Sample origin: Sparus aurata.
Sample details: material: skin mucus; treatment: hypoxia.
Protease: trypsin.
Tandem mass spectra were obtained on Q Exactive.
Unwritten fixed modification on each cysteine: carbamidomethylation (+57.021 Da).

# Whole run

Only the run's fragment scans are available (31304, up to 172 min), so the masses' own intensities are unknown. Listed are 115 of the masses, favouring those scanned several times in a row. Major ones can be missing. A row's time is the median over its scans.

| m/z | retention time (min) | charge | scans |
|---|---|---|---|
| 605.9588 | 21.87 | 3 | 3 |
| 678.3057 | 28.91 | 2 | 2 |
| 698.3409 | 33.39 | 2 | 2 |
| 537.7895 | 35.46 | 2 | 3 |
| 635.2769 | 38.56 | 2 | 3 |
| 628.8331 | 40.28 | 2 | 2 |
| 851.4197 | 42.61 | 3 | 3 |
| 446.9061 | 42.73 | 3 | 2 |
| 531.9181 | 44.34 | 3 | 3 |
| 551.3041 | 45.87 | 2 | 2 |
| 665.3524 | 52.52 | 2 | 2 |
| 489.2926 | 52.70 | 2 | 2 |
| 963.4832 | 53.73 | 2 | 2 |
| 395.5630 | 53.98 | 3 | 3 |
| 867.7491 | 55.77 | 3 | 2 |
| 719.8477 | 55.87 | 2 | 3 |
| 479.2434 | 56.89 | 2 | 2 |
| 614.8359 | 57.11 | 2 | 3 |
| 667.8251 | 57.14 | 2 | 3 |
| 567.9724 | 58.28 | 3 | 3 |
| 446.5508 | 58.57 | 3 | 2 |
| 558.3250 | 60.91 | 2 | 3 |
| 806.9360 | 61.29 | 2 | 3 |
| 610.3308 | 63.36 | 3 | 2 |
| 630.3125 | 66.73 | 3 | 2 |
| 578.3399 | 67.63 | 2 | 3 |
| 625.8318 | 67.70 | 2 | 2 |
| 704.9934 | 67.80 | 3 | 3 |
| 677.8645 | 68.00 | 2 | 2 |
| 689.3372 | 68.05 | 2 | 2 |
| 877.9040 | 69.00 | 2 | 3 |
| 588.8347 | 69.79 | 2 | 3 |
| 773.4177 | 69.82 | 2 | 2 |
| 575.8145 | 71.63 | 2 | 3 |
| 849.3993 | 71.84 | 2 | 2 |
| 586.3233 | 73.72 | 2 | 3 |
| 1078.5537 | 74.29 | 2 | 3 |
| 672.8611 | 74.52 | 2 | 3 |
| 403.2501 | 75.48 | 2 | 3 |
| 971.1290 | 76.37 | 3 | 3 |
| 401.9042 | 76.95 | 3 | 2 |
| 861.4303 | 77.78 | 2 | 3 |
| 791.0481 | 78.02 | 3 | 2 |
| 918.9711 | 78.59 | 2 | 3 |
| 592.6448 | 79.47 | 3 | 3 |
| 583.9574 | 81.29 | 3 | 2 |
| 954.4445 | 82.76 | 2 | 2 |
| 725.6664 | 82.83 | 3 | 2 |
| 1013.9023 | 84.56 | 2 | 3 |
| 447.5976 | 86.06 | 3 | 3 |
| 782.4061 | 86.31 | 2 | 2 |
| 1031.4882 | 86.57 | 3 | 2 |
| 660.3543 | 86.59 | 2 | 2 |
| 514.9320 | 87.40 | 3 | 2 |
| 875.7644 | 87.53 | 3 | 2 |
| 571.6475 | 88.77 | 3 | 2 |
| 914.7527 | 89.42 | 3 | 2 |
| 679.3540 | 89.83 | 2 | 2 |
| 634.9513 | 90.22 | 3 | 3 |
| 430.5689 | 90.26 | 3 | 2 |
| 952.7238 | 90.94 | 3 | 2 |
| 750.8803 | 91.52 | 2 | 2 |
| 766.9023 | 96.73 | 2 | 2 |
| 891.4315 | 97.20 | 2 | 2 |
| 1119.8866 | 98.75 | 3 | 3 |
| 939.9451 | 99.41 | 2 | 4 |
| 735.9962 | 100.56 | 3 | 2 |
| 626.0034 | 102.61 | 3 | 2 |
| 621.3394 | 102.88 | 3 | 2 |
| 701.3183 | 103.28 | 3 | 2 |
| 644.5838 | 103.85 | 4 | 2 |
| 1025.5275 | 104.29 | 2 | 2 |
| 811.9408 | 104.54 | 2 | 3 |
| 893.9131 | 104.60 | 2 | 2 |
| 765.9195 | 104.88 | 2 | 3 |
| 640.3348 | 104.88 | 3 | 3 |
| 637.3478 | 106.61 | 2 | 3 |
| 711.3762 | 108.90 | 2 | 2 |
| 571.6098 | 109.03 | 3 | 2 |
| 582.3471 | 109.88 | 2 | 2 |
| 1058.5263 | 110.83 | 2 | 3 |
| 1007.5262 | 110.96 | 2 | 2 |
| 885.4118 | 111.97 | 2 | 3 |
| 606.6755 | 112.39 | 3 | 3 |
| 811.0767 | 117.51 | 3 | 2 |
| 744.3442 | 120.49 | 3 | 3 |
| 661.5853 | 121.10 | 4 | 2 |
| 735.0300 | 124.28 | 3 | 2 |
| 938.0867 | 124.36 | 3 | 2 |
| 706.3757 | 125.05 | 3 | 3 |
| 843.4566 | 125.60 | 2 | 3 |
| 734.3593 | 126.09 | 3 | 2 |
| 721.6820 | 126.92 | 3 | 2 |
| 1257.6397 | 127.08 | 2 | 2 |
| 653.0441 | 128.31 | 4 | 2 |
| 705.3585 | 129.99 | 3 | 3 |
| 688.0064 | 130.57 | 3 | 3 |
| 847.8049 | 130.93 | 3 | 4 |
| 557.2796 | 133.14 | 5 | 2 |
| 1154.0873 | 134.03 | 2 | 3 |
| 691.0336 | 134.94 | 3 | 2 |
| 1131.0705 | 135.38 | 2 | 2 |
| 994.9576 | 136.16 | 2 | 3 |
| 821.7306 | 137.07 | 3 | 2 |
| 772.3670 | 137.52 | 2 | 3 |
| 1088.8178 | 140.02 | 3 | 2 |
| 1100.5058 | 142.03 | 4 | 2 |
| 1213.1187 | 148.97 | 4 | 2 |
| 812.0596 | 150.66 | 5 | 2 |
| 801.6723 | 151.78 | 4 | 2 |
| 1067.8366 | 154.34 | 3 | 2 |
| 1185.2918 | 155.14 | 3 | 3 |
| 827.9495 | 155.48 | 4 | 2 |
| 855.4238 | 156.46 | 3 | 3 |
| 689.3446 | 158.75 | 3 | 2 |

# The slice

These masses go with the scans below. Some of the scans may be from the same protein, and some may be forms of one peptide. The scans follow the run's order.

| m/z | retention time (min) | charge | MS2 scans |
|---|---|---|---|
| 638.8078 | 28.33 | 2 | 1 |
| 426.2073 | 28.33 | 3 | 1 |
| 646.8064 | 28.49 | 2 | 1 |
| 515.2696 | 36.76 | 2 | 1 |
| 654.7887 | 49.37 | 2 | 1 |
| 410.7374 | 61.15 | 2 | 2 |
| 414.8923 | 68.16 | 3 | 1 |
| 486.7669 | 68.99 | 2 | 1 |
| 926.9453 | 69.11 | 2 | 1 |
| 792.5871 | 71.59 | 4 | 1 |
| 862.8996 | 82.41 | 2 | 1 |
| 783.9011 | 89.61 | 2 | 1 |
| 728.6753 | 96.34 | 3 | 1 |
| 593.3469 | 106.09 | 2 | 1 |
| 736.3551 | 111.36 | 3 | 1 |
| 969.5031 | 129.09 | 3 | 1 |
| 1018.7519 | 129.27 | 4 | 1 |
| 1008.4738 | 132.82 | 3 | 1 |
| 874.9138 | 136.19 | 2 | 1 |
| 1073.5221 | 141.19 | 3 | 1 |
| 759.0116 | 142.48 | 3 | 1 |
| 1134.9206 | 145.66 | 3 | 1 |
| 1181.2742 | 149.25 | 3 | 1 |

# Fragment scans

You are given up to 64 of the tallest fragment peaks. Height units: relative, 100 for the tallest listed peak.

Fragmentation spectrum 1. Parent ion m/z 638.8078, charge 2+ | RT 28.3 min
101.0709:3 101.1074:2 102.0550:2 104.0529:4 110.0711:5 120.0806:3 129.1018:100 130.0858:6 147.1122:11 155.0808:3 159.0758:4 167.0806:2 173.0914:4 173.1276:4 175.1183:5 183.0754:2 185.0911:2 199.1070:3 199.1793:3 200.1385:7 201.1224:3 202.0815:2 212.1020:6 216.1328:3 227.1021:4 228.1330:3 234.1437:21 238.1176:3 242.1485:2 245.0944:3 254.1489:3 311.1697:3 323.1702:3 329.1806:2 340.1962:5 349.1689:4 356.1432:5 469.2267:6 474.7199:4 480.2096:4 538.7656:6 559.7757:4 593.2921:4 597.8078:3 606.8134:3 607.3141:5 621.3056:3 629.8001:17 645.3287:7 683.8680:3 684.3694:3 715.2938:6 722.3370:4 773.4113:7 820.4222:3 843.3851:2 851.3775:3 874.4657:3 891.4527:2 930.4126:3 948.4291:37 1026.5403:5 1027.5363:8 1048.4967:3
Putative peptide: EAKPEELMDSK (secure, 99%)
Protein: VAMP associated protein B and C (VAPB, A0A671VWK3)
Fragment assignments:
ion	m/z
y1-H2O	129.1018
y8	948.4291
y2	234.1437
prec-H2O²⁺	629.8001
y1	147.1122
int. PEELMD	715.2938
y1-NH3	130.0858
y9²⁺	538.7656
int. PEEL	469.2267
int. PEE	356.1432
y5	593.2921
y3	349.1689
y4	480.2096
a2	173.0914
y6	722.3370
y8²⁺	474.7199
imm. M	104.0529
y2-H2O	216.1328
y8-H2O	930.4126
y7	851.3775
b3-H2O	311.1697
b3	329.1806
a1	102.0550
b2-H2O	183.0754
imm. K	101.1074

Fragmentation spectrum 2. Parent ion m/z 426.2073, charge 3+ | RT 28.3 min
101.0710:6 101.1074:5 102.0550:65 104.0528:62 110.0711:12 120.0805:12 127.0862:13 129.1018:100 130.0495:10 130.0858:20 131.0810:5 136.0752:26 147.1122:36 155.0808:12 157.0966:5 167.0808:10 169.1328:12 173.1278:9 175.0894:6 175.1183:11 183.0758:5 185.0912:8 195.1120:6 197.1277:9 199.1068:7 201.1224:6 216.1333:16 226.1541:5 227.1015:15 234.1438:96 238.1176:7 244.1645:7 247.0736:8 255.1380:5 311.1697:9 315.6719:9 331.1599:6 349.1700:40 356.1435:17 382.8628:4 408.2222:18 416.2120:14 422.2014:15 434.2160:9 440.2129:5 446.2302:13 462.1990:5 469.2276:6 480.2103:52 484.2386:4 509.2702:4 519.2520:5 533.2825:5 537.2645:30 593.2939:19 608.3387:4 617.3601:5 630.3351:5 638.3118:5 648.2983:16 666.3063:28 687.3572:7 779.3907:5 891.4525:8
The same neutral mass as scan 1, in a different charge state and at about the same time. Recurring here: that scan's y1, y2, y3, y4 and y5.
Putative peptide: EAKPEELMDSK (secure, 99%)
Protein: VAMP associated protein B and C (VAPB, A0A671VWK3)
Fragment assignments:
ion	m/z
y1-H2O	129.1018
y2	234.1438
a1	102.0550
imm. M	104.0528
y4	480.2103
y3	349.1700
y1	147.1122
b5-H2O	537.2645
b6-H2O	666.3063
y1-NH3	130.0858
y5	593.2939
b4-H2O	408.2222
int. PEE	356.1435
y2-H2O	216.1333
int. PE	227.1015
b3-H2O	311.1697
int. MD	247.0736
int. PE-CO	199.1068
y3²⁺	175.0894
y3-H2O	331.1599
int. PEEL	469.2276
b2-H2O	183.0758
y4-H2O	462.1990
b7-H2O	779.3907
int. KP	226.1541
imm. K	101.1074
int. KPEE	484.2386

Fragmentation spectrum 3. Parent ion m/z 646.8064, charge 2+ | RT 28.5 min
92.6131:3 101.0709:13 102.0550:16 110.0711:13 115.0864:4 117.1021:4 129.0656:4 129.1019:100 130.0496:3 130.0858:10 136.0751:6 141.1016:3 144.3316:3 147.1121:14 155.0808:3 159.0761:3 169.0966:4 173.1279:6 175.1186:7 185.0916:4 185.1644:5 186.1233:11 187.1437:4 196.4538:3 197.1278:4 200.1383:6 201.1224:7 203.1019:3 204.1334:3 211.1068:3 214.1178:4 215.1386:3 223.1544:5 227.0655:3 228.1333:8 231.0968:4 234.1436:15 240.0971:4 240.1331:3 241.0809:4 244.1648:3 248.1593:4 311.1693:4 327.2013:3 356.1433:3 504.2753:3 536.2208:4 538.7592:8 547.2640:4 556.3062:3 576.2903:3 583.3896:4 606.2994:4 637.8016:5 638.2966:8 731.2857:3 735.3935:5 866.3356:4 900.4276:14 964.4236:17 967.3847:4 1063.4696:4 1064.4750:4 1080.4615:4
Relative to scan 1, this peptide measures about 16.00 Da heavier. The peaks in common include scan 1's y1 and y2. Shifted by that mass: that scan's y8 to 964.4236.
Putative peptide: EAKPEELM[Oxidation]DSK (probable, 90%)
Protein: VAMP associated protein B and C (VAPB, A0A671VWK3)
Fragment assignments:
ion	m/z
y1-H2O	129.1019
y8	964.4236
a1	102.0550
y2	234.1436
y1	147.1121
y8-CH4SO	900.4276
y1-NH3	130.0858
prec-NH3²⁺	638.2966
prec-H2O²⁺	637.8016
b3-H2O	311.1693
int. PEE	356.1433

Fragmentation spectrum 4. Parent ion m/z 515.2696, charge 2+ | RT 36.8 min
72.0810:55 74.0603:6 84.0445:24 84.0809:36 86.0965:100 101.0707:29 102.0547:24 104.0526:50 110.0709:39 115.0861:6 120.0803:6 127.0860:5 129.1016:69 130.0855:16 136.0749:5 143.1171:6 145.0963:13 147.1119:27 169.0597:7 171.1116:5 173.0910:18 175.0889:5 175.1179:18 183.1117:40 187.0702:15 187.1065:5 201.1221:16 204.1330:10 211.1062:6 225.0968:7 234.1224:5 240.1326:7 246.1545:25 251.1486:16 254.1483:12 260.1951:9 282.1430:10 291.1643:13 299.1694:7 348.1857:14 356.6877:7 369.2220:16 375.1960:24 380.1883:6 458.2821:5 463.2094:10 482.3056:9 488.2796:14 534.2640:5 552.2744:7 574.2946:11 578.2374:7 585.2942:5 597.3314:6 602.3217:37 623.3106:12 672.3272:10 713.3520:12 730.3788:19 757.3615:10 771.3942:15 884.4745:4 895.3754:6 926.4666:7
Putative peptide: EGLQNIEAR (secure, 99%)
Protein: Stress-induced-phosphoprotein 1 (STIP1, A0A671U2K8)
Fragment assignments:
ion	m/z
imm. L/I	86.0965
y5	602.3217
imm. Q	101.0707
y2	246.1545
a1	102.0547
imm. E-H2O	84.0445
y3	375.1960
y6	730.3788
y1	175.1179
b2	187.0702
y4	488.2796
y6-NH3	713.3520
b3-H2O	282.1430
int. GLQ	299.1694
y6-H2O²⁺	356.6877
b2-H2O	169.0597
y5-NH3	585.2942

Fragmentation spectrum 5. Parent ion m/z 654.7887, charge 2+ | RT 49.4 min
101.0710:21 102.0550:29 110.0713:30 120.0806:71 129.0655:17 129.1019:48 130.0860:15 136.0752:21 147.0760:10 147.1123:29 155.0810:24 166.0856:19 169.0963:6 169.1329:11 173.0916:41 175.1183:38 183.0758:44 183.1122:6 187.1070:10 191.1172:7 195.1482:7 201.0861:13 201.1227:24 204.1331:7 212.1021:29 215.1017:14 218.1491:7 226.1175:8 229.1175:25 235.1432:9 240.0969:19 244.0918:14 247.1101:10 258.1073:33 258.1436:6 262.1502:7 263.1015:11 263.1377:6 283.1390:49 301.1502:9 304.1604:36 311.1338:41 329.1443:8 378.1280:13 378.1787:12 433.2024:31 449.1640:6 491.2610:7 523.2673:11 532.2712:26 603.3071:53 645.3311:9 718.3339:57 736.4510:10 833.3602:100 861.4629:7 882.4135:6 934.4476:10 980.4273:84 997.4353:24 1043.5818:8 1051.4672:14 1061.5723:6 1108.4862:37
Putative peptide: EAGAFDDAVEER (secure, 99%)
Protein: RB binding protein 7, chromatin remodeling factor (RBBP7, A0A671U9S8)
Fragment assignments:
ion	m/z
y7	833.3602
y8	980.4273
imm. F	120.0806
y6	718.3339
y5	603.3071
b2-H2O	183.0758
a2	173.0916
b4-H2O	311.1338
y1	175.1183
y10	1108.4862
y2	304.1604
b3	258.1073
y3	433.2024
a1	102.0550
y4	532.2712
int. VE	229.1175
int. VE-CO	201.1227
int. AG-CO	101.0710
b3-H2O	240.0969
int. AG	129.0655
y9	1051.4672
b2	201.0861
int. FDD	378.1280
int. FD	263.1015
a4	301.1502
b4	329.1443
int. AFDD	449.1640

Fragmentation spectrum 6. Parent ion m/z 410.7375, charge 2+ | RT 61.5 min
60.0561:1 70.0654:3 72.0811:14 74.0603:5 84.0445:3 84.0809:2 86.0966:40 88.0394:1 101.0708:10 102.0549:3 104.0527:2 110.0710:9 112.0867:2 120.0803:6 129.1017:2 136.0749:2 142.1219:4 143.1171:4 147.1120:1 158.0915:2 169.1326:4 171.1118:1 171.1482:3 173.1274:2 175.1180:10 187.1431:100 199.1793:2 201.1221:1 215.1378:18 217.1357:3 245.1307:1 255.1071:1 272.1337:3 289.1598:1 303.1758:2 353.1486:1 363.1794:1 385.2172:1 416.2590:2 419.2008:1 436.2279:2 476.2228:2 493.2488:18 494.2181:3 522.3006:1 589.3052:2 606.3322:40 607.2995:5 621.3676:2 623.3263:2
Putative peptide: TILGFNR (secure, 99%)
Protein: aldose reductase (AKR1B1, A0A671YFB2)
Fragment assignments:
ion	m/z
a2	187.1431
imm. L/I	86.0966
y5	606.3322
b2	215.1378
y4	493.2488
y1	175.1180
imm. F	120.0803
a1	74.0603
int. LG-CO	143.1171
y2-NH3	272.1337
y5-NH3	589.3052
y1-NH3	158.0915
y3	436.2279
imm. R-NH3	112.0867
y4-NH3	476.2228
int. LG	171.1118
y2	289.1598
y3-NH3	419.2008

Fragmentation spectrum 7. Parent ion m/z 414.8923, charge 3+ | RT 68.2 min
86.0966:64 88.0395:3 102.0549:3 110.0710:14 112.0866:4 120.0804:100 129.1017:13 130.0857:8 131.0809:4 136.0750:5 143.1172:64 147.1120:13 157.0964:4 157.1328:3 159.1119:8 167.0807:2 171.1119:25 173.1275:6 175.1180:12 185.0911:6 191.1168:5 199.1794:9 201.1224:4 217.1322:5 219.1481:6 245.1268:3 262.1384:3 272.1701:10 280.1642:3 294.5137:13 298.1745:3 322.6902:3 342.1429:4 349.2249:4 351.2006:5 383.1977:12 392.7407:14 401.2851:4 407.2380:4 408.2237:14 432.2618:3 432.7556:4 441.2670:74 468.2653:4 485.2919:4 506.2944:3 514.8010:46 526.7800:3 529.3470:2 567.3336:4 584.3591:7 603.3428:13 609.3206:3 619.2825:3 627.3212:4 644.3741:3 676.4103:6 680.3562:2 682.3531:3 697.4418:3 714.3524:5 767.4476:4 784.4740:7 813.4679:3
Putative peptide: TDNVHFQLLR (probable, 95%)
Protein: Tyrosine-protein kinase (JAK1, A0A671VX46)
Fragment assignments:
ion	m/z
imm. F	120.0804
imm. L/I	86.0966
imm. H	110.0710
y1	175.1180
y5	676.4103
y6²⁺	407.2380
y3	401.2851
imm. R-NH3	112.0866
y6	813.4679
imm. D	88.0395
y4	529.3470

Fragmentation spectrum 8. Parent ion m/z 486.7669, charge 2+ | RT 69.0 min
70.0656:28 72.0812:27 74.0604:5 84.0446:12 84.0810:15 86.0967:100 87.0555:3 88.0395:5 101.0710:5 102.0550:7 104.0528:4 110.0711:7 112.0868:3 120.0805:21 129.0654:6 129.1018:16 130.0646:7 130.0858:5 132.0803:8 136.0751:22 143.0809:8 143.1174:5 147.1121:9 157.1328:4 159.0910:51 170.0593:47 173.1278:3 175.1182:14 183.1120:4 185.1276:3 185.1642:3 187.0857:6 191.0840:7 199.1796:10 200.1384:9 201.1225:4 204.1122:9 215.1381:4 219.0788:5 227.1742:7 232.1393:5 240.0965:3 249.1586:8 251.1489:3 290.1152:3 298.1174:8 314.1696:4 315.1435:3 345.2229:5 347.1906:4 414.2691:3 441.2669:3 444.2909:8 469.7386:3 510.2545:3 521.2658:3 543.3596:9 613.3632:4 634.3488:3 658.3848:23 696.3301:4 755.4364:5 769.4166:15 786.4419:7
Putative peptide: WQDVVLGR (secure, 99%)
Protein: Globoside alpha-1,3-N-acetylgalactosaminyltransferase 1-like (LOC115580400, A0A671YBV5)
Fragment assignments:
ion	m/z
imm. L/I	86.0967
imm. W	159.0910
imm. V	72.0812
y6	658.3848
y7-NH3	769.4166
y1	175.1182
imm. Q-NH3	84.0446
y5	543.3596
y4	444.2909
b2-NH3	298.1174
y7	786.4419
y2	232.1393
imm. Q	101.0710
imm. D	88.0395
y3	345.2229
int. DVV	314.1696
b2	315.1435
imm. R-NH3	112.0868

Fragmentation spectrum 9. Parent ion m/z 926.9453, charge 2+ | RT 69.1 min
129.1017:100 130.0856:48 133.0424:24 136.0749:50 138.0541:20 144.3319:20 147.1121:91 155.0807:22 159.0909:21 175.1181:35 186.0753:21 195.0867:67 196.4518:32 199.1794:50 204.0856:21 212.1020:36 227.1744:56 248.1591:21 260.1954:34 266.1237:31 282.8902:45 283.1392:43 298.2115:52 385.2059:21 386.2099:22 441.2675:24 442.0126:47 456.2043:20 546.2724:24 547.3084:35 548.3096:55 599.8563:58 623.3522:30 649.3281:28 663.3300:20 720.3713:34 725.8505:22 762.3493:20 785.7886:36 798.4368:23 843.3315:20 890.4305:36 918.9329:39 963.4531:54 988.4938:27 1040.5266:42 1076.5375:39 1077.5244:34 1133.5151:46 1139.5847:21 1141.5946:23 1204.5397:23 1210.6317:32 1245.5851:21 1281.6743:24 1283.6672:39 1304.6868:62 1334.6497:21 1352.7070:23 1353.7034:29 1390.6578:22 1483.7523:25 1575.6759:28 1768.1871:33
Putative peptide: KGNYENALQDACQTIK (probable, 90%)
Protein: Stress-induced-phosphoprotein 1 (STIP1, A0A671U2K8)
Fragment assignments:
ion	m/z
y1-H2O	129.1017
y1	147.1121
y8	963.4531
imm. Y	136.0749
y1-NH3	130.0856
b10	1133.5151
b3-NH3	283.1392
y9	1076.5375
b8	890.4305
y2	260.1954
y6	720.3713
y5	649.3281
b14-H2O	1575.6759
imm. C(cam)	133.0424
b11	1204.5397
y12	1390.6578

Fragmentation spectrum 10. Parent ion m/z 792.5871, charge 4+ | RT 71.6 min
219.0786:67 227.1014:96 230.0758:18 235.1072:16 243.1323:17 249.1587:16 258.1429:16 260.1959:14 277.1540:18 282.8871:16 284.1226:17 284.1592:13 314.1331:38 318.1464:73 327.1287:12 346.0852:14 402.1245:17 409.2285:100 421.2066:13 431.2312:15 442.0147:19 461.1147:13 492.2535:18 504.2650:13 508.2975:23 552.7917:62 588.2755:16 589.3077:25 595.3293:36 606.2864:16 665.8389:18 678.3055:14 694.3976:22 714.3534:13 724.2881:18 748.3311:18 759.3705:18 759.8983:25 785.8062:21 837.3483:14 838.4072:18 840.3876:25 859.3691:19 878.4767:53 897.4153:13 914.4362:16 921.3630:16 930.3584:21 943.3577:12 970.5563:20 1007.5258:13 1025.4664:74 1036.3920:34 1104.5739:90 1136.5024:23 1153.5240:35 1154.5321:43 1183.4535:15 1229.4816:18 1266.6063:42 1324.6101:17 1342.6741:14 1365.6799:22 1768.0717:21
Putative peptide: ANNPDHSTYNDFDDDDPEPESPVSVPHR at M+1 (probable, 90%)
Protein: Mitogen-activated protein kinase kinase kinase kinase (MAP4K3, A0A671WZI9)
Fragment assignments:
ion	m/z
y3	409.2285
y10	1104.5739
y10²⁺	552.7917
y8	878.4767
int. PES	314.1331
y5	595.3293
y4	508.2975
y6	694.3976
y12²⁺	665.8389
b11	1229.4816
y8-NH3²⁺	431.2312
b8	837.3483
int. DDD	346.0852
y9²⁺	504.2650
y13-H2O²⁺	714.3534
int. SPV	284.1592
int. DDDD	461.1147
y9	1007.5258
int. NPD	327.1287

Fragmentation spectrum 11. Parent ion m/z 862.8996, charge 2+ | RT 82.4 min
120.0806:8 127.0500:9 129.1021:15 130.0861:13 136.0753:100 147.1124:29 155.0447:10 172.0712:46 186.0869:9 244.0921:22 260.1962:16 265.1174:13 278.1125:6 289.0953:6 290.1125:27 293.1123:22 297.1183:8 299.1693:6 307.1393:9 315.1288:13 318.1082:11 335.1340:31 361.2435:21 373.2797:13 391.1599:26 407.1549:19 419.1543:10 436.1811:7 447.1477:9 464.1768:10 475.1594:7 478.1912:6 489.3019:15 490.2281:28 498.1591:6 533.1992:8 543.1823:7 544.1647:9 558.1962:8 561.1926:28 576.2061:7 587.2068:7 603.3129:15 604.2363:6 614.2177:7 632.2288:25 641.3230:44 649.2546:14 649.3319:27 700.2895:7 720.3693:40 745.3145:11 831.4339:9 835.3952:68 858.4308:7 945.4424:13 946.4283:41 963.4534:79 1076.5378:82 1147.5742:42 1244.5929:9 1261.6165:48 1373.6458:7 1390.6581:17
Relative to scan 9, this peptide measures about 128.09 Da lighter. Shared peaks include that scan's y1, y2, y5, y6, y8, y9 and y12.
Putative peptide: GNYENALQDACQTIK (secure, 99%)
Protein: Stress-induced-phosphoprotein 1 (STIP1, A0A671U2K8)
Fragment assignments:
ion	m/z
imm. Y	136.0753
y9	1076.5378
y8	963.4534
y7	835.3952
y11	1261.6165
b2	172.0712
y10	1147.5742
y8-NH3	946.4283
y6	720.3693
b3	335.1340
y1	147.1124
b5-NH3	561.1926
y5	649.3319
b6-NH3	632.2288
int. YE	293.1123
int. EN	244.0921
y3	361.2435
int. NYE	407.1549
y12	1390.6581
y2	260.1962
y4	489.3019
y1-H2O	129.1021
b6	649.2546
y8-H2O	945.4424
int. YE-CO	265.1174
int. ENA	315.1288
y1-NH3	130.0861
b3-NH3	318.1082
b7-NH3	745.3145
b2-NH3	155.0447
b4	464.1768
y11-NH3	1244.5929
b4-NH3	447.1477
a3	307.1393
int. NA	186.0869
int. ENA-H2O	297.1183
a4	436.1811
int. QDAC	475.1594
int. YENA	478.1912
int. CQ	289.0953
int. NAL	299.1693
int. NY	278.1125

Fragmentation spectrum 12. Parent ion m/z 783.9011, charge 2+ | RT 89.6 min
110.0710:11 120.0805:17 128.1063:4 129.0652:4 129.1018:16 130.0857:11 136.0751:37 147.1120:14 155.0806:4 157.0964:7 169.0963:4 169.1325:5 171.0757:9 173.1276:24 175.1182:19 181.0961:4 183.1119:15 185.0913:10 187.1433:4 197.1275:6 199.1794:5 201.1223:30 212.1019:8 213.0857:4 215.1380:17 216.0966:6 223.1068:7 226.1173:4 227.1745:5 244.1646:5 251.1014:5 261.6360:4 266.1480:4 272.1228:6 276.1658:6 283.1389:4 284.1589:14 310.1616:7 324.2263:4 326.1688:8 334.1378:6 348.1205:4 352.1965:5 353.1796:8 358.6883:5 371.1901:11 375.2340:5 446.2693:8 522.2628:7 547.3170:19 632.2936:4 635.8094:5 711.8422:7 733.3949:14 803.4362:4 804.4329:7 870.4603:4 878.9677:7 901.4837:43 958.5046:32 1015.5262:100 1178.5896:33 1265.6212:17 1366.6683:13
Putative peptide: VTTSYGGPAWTASLR (secure, 99%)
Protein: Ig-like domain-containing protein (A0A671WTK8)
Fragment assignments:
ion	m/z
y10	1015.5262
y8	901.4837
imm. Y	136.0751
y11	1178.5896
y9	958.5046
b2	201.1223
a2	173.1276
y5	547.3170
y1	175.1182
y12	1265.6212
b2-H2O	183.1119
y6	733.3949
b3-H2O	284.1589
y13	1366.6683
b4-H2O	371.1901
y4	446.2693
int. GGP	212.1019
y7	804.4329
int. SY-CO	223.1068
int. SY	251.1014
y3	375.2340
int. GPA	226.1173
int. PA	169.0963
int. GP	155.0806
int. GGPA	283.1389

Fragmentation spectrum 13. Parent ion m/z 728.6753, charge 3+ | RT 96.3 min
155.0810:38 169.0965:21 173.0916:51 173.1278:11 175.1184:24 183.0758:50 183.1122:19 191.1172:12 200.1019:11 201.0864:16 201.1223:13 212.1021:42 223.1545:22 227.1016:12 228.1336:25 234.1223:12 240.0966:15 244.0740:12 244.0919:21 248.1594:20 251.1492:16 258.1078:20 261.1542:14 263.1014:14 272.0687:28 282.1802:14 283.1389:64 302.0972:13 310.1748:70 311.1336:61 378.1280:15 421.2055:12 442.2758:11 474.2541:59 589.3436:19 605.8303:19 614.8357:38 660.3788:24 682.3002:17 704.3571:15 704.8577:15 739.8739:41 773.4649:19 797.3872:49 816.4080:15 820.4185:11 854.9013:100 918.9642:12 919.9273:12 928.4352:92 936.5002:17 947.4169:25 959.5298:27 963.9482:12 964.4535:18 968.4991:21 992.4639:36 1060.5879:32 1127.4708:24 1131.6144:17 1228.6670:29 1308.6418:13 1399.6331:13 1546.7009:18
Against scan 5, this peptide measures about 875.44 Da heavier. Recurring here: that scan's b2 and b3. Shifted by that mass: that scan's y3 to 1308.6418 (y10 here).
Putative peptide: EAGAFDDAVEERVINEEYK (secure, 99%)
Protein: RB binding protein 7, chromatin remodeling factor (RBBP7, A0A671U9S8)
Fragment assignments:
ion	m/z
y14²⁺	854.9013
y15²⁺	928.4352
y2	310.1748
b4-H2O	311.1336
a2	173.0916
b2-H2O	183.0758
y13²⁺	797.3872
y12²⁺	739.8739
y17²⁺	992.4639
int. NE	244.0919
b3	258.1078
y16²⁺ 13C	964.4535
y5	682.3002
b2	201.0864
y11²⁺ 13C	704.8577
b3-H2O	240.0966
int. FDD	378.1280
y11²⁺	704.3571
int. FD	263.1014
y10	1308.6418
int. DDA	302.0972
y3-H2O	421.2055
y15-NH3²⁺	919.9273
y16²⁺	963.9482
int. AGA	200.1019
Likely interfering peptide: LNPATGELAFAPVR, 2+, precursor 728.40. Ions: y1 175.1184, b2 228.1336, y4 442.2758, y5 589.3436, y6 660.3788, y7 773.4649, y9 959.5298, y11 1131.6144, y12 1228.6670

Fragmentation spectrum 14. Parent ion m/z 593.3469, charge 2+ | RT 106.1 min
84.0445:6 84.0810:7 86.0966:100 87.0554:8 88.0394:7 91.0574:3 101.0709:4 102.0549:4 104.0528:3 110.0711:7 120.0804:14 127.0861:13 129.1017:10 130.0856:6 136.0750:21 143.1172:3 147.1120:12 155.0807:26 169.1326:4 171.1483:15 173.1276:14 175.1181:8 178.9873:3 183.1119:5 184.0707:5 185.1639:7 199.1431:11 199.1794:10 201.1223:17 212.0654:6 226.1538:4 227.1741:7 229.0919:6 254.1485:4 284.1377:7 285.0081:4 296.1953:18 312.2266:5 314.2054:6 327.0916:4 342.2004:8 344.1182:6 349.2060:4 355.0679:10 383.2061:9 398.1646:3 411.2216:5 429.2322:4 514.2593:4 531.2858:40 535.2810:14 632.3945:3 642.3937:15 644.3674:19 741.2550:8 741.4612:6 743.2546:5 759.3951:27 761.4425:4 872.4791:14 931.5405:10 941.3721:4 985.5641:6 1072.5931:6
Putative peptide: ISLLDIPSATR (secure, 99%)
Protein: Globoside alpha-1,3-N-acetylgalactosaminyltransferase 1-like (LOC115580400, A0A671YBV5)
Fragment assignments:
ion	m/z
imm. L/I	86.0966
y5	531.2858
y7	759.3951
y6	644.3674
b3-H2O	296.1953
b2	201.1223
a2	173.1276
y8	872.4791
int. LL-CO	199.1794
y1	175.1181
int. LLD	342.2004
imm. D	88.0394
int. LL	227.1741
y10	1072.5931
b3	314.2054
y9	985.5641
b2-H2O	183.1119
int. SLLD	429.2322
y5-NH3	514.2593

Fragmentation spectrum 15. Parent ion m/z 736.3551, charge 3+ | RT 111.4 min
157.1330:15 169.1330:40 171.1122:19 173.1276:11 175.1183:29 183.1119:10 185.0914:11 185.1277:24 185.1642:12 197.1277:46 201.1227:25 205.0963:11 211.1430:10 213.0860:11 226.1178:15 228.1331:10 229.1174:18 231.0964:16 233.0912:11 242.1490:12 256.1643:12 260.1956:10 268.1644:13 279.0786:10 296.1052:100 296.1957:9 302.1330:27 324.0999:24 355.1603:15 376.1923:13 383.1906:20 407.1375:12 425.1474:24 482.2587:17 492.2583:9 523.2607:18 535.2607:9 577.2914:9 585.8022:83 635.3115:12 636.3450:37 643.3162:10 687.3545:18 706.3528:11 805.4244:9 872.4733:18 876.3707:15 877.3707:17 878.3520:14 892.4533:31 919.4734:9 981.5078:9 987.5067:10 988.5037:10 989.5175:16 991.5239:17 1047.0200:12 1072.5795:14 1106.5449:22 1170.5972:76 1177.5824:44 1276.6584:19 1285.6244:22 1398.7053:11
Putative peptide: CYTEALALDPSNHVLFSNR (secure, 99%)
Protein: Stress-induced-phosphoprotein 1 (STIP1, A0A671U2K8)
Fragment assignments:
ion	m/z
a2	296.1052
y10²⁺	585.8022
y10	1170.5972
y5	636.3450
y1	175.1183
int. TEA	302.1330
b2	324.0999
b3	425.1474
y11	1285.6244
y7	872.4733
y4	523.2607
y3	376.1923
int. ALA	256.1643
b3-H2O	407.1375
y12	1398.7053
y11²⁺	643.3162
y10-NH3²⁺	577.2914
int. PSNHV	535.2607

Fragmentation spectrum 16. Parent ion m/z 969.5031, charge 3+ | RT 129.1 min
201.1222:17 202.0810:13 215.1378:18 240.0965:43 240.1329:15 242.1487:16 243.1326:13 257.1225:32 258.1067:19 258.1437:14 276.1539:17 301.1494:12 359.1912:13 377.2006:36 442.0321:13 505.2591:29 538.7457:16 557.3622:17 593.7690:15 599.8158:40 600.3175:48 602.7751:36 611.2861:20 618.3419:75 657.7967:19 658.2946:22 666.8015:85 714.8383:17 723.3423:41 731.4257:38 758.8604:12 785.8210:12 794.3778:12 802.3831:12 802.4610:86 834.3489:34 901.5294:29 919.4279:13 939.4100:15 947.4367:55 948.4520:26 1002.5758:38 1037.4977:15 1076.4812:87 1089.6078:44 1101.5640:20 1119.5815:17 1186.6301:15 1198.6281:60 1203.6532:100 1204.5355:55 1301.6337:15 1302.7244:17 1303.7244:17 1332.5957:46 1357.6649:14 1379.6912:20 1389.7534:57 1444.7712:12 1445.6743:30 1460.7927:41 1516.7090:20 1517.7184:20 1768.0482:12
Putative peptide: none found

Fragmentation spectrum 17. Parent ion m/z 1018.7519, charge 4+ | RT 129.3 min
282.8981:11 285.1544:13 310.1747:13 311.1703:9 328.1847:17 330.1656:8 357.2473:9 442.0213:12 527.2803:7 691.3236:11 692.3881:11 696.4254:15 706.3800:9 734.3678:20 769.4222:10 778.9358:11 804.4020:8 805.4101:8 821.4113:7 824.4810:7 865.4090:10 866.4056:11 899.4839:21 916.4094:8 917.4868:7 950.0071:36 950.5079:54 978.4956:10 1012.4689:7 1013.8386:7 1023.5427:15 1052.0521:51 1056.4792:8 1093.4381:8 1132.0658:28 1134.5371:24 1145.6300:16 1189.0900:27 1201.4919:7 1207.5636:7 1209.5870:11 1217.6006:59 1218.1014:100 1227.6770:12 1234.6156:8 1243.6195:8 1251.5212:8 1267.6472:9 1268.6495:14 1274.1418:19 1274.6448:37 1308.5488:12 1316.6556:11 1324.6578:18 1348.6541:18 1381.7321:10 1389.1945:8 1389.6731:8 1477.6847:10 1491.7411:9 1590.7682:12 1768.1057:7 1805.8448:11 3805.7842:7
Putative peptide: unidentified
Several fragments fit a peptide of similar m/z: GLNLEQLEQADQPELIPK, 2+, precursor 1018.04. Ions: b3 285.1544, y3 357.2473, b5 527.2803, y6 696.4254, y11 1267.6472

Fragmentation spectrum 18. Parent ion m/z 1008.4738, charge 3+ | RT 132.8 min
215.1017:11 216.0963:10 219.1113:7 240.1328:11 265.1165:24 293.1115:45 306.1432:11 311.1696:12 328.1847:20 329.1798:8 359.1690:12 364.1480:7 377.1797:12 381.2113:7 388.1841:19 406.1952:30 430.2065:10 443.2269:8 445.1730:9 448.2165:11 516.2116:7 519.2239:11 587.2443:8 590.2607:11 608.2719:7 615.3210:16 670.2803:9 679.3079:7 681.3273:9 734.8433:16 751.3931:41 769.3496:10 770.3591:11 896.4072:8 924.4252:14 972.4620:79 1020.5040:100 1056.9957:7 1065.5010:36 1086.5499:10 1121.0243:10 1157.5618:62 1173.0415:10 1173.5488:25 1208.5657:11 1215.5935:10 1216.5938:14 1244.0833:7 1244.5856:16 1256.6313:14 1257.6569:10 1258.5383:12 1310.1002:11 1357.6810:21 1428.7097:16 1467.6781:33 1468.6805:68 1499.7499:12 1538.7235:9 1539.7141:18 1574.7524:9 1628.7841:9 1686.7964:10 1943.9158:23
Putative peptide: EYLMAASQWPSMEAATVHPELNGATYR (secure, 99%)
Protein: C-terminal binding protein 1 (ctbp1, A0A671VHQ3)
Fragment assignments:
ion	m/z
y9	1020.5040
y18²⁺	972.4620
y10	1157.5618
b2	293.1115
y19²⁺	1065.5010
b3	406.1952
y21²⁺ 13C	1173.5488
a2	265.1165
y18	1943.9158
y12	1357.6810
b3-H2O	388.1841
y13	1428.7097
y23²⁺ 13C	1244.5856
y11	1256.6313
y14	1499.7499
b5-H2O	590.2607
b4-H2O	519.2239
y22²⁺	1208.5657
y21²⁺	1173.0415
y20-NH3²⁺	1121.0243
int. SQ	216.0963
y15	1628.7841
int. PSME	445.1730
y6	681.3273
int. PSMEAA	587.2443
y19-NH3²⁺	1056.9957
int. PSMEA	516.2116
b5	608.2719
y23²⁺	1244.0833
b6	679.3079

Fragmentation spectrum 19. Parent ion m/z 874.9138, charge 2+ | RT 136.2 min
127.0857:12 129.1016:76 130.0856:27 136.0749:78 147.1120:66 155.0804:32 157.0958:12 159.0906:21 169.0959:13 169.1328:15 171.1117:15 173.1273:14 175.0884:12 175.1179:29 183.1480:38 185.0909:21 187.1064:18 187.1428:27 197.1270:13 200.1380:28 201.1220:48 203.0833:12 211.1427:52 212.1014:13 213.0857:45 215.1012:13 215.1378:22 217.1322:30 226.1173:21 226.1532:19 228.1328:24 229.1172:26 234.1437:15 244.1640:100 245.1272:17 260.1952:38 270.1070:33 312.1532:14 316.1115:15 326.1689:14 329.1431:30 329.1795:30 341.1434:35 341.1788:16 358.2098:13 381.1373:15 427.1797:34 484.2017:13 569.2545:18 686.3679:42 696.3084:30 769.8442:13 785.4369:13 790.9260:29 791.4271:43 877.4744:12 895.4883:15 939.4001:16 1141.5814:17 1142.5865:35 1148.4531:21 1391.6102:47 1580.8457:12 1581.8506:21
Putative peptide: LPFPSDDAMALMTDPK (probable, 90%)
Protein: Uncharacterized protein (A0ACD6B6X9)
Fragment assignments:
ion	m/z
y2	244.1640
y1-H2O	129.1016
y1	147.1120
b2	211.1427
y13	1391.6102
a2	183.1480
y13²⁺	696.3084
y1-NH3	130.0856
y2-H2O	226.1532
y3-H2O	341.1788
b3	358.2098
y14²⁺	769.8442

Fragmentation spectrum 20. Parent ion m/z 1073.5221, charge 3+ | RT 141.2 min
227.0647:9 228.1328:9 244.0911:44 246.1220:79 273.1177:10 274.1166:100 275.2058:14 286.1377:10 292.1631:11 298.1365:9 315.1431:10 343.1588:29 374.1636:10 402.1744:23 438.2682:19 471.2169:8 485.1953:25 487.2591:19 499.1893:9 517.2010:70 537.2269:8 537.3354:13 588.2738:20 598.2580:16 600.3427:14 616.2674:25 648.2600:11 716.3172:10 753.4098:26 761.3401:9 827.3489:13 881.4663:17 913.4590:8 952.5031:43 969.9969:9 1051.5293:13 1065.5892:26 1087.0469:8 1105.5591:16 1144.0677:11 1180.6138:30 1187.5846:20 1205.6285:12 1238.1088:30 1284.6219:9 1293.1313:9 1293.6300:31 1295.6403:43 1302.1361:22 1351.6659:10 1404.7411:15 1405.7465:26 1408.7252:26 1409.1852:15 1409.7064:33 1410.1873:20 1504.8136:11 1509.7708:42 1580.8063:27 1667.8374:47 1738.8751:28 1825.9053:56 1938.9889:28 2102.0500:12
Putative peptide: SWQDVQTSNAYLSASATLDDIAQSEVYKK (secure, 99%)
Protein: Tpd52 like 2b (TPD52L2, A0A671Z1E7)
Fragment assignments:
ion	m/z
b2	274.1166
a2	246.1220
b4	517.2010
y17	1825.9053
y15	1667.8374
int. QD	244.0911
y11	1295.6403
y8	952.5031
y13	1509.7708
y24-NH3²⁺	1293.6300
y23²⁺	1238.1088
y10	1180.6138
int. QDV	343.1588
y16	1738.8751
y18	1938.9889
y14	1580.8063
y12	1408.7252
y6	753.4098
y9	1065.5892
b5	616.2674
b3	402.1744
y24²⁺	1302.1361
a5	588.2738
y22²⁺	1187.5846
y3	438.2682
y7	881.4663
b5-H2O	598.2580
y26²⁺	1409.1852
y2	275.2058
y4	537.3354
y19²⁺	1051.5293
y19	2102.0500
y21²⁺	1144.0677
int. YK	292.1631
int. SNA	273.1177
y25²⁺	1351.6659
int. TSNA	374.1636
int. WQ	315.1431
y18²⁺	969.9969
int. VQ	228.1328
b4-H2O	499.1893
y24-H2O²⁺	1293.1313
y20²⁺	1087.0469
int. QDVQ	471.2169
y17²⁺	913.4590

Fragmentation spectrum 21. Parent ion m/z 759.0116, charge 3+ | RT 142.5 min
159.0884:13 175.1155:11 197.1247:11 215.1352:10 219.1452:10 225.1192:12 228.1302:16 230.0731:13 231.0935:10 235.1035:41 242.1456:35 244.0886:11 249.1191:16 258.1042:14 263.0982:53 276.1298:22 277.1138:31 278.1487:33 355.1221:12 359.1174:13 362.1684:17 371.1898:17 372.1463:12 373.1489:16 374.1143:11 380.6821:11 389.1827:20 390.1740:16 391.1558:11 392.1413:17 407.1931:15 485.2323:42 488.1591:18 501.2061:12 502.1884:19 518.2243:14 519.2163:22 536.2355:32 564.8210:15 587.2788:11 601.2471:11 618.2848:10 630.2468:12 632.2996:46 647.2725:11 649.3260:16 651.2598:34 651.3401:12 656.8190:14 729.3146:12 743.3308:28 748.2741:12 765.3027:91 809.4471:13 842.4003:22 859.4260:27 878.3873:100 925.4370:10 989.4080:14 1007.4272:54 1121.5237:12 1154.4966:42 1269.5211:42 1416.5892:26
Putative peptide: IQENFQVFDFELNDEEMK (secure, 99%)
Protein: aldose reductase (AKR1B1, A0A671YFB2)
Fragment assignments:
ion	m/z
y7	878.3873
y6	765.3027
y8	1007.4272
b5	632.2996
y9	1154.4966
b4	485.2323
y10	1269.5211
b2	242.1456
y5	651.2598
y2	278.1487
y4	536.2355
int. FE	277.1138
b6-NH3	743.3308
b7	859.4260
y11	1416.5892
int. FQ	276.1298
b7-NH3	842.4003
int. QENF	519.2163
y3-H2O	389.1827
int. NDEE	488.1591
int. VFD	362.1684
int. DFE	392.1413
b3	371.1898
int. NFQ	390.1740
int. ENF-H2O	373.1489
y3	407.1931
y4-H2O	518.2243
int. QE	258.1042
int. NDE	359.1174
b2-NH3	225.1192
int. QEN	372.1463
y6-NH3	748.2741
b9	1121.5237
int. DEE	374.1143
int. ENF	391.1558

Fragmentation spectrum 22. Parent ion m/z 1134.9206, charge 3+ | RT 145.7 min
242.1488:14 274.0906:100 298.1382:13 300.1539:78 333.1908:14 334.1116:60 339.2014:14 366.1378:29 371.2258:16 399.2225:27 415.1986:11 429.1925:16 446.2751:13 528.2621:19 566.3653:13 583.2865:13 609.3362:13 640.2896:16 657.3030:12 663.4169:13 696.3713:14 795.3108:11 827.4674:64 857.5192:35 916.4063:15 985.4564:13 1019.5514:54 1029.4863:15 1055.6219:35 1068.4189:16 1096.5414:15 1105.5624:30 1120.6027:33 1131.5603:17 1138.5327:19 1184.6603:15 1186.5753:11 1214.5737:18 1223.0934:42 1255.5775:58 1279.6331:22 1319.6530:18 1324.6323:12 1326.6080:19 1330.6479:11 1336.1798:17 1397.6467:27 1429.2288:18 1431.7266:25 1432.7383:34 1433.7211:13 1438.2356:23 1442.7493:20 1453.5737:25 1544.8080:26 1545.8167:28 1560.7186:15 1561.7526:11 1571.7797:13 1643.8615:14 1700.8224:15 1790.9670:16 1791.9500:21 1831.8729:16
Putative peptide: VMTTLSVLLGLNLSEMEEEEEPTPPPPPKPK (probable, 90%)
Protein: Stress-induced-phosphoprotein 1 (STIP1, A0A671U2K8)
Fragment assignments:
ion	m/z
b8-H2O	827.4674
y22²⁺	1223.0934
y8	857.5192
y10	1055.6219
y23²⁺	1279.6331
y13	1442.7493
y22-NH3²⁺	1214.5737
y26²⁺	1429.2288
y24²⁺	1336.1798
y16	1831.8729
y11	1184.6603
y15	1700.8224
y5	566.3653
y6	663.4169
y14	1571.7797
b4-H2O	415.1986

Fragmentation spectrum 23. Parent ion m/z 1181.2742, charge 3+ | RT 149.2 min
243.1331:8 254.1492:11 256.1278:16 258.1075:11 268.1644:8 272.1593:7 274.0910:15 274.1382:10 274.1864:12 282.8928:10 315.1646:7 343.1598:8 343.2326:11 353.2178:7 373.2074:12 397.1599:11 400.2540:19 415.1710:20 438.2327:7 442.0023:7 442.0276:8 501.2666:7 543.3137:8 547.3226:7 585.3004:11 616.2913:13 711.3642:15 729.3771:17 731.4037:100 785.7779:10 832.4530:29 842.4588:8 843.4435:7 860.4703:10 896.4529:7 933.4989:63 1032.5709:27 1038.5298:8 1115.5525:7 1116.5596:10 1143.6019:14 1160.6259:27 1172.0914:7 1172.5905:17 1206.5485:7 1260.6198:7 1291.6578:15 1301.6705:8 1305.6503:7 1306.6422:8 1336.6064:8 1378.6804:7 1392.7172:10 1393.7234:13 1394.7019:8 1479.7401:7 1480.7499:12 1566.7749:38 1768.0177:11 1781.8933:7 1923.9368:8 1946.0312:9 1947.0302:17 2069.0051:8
Putative peptide: no peptide assigned

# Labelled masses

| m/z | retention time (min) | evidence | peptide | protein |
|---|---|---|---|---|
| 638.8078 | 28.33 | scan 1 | EAKPEELMDSK | VAPB |
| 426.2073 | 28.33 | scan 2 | EAKPEELMDSK | VAPB |
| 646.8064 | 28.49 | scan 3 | EAKPEELM[Oxidation]DSK | VAPB |
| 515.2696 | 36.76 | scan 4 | EGLQNIEAR | STIP1 |
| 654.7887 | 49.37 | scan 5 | EAGAFDDAVEER | RBBP7 |
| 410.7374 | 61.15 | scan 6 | TILGFNR | AKR1B1 |
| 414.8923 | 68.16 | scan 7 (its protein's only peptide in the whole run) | TDNVHFQLLR | JAK1 (rests on one peptide) |
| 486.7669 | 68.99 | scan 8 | WQDVVLGR | Globoside alpha-1,3-N-acetylgalactosaminyltransferase 1-like (A0A671YBV5) |
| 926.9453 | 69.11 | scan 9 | KGNYENALQDACQTIK | STIP1 |
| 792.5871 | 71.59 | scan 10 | ANNPDHSTYNDFDDDDPEPESPVSVPHR at M+1 | MAP4K3 |
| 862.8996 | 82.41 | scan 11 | GNYENALQDACQTIK | STIP1 |
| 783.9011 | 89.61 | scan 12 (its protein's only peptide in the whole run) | VTTSYGGPAWTASLR | Ig-like domain-containing protein (A0A671WTK8) (rests on one peptide) |
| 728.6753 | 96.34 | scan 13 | EAGAFDDAVEERVINEEYK | RBBP7 |
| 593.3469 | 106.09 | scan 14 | ISLLDIPSATR | Globoside alpha-1,3-N-acetylgalactosaminyltransferase 1-like (A0A671YBV5) |
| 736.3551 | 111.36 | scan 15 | CYTEALALDPSNHVLFSNR | STIP1 |
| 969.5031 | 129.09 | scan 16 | unknown | - |
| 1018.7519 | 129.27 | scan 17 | unknown | - |
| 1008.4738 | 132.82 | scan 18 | EYLMAASQWPSMEAATVHPELNGATYR | ctbp1 |
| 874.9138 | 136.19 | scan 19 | LPFPSDDAMALMTDPK | Uncharacterized protein (A0ACD6B6X9) |
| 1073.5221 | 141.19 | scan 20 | SWQDVQTSNAYLSASATLDDIAQSEVYKK | TPD52L2 |
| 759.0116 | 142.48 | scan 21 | IQENFQVFDFELNDEEMK | AKR1B1 |
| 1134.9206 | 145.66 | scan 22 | VMTTLSVLLGLNLSEMEEEEEPTPPPPPKPK | STIP1 |
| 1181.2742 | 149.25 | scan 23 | unknown | - |

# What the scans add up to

- Scans 4, 9, 11, 15 and 22: 5 peptides of Stress-induced-phosphoprotein 1 (STIP1, A0A671U2K8). These scans cover residues 54-72, 79-94, 138-146 and 203-233 of its 570 residues.
- Scans 5 and 13: 2 peptides of RB binding protein 7, chromatin remodeling factor (RBBP7, A0A671U9S8). These scans cover residues 5-23 of its 425 residues.
- Scans 6 and 21: 2 peptides of aldose reductase (AKR1B1, A0A671YFB2). These scans cover residues 286-310 of its 332 residues.
- Scans 8 and 14: 2 peptides of Globoside alpha-1,3-N-acetylgalactosaminyltransferase 1-like (LOC115580400, A0A671YBV5). These scans cover residues 189-207 of its 375 residues.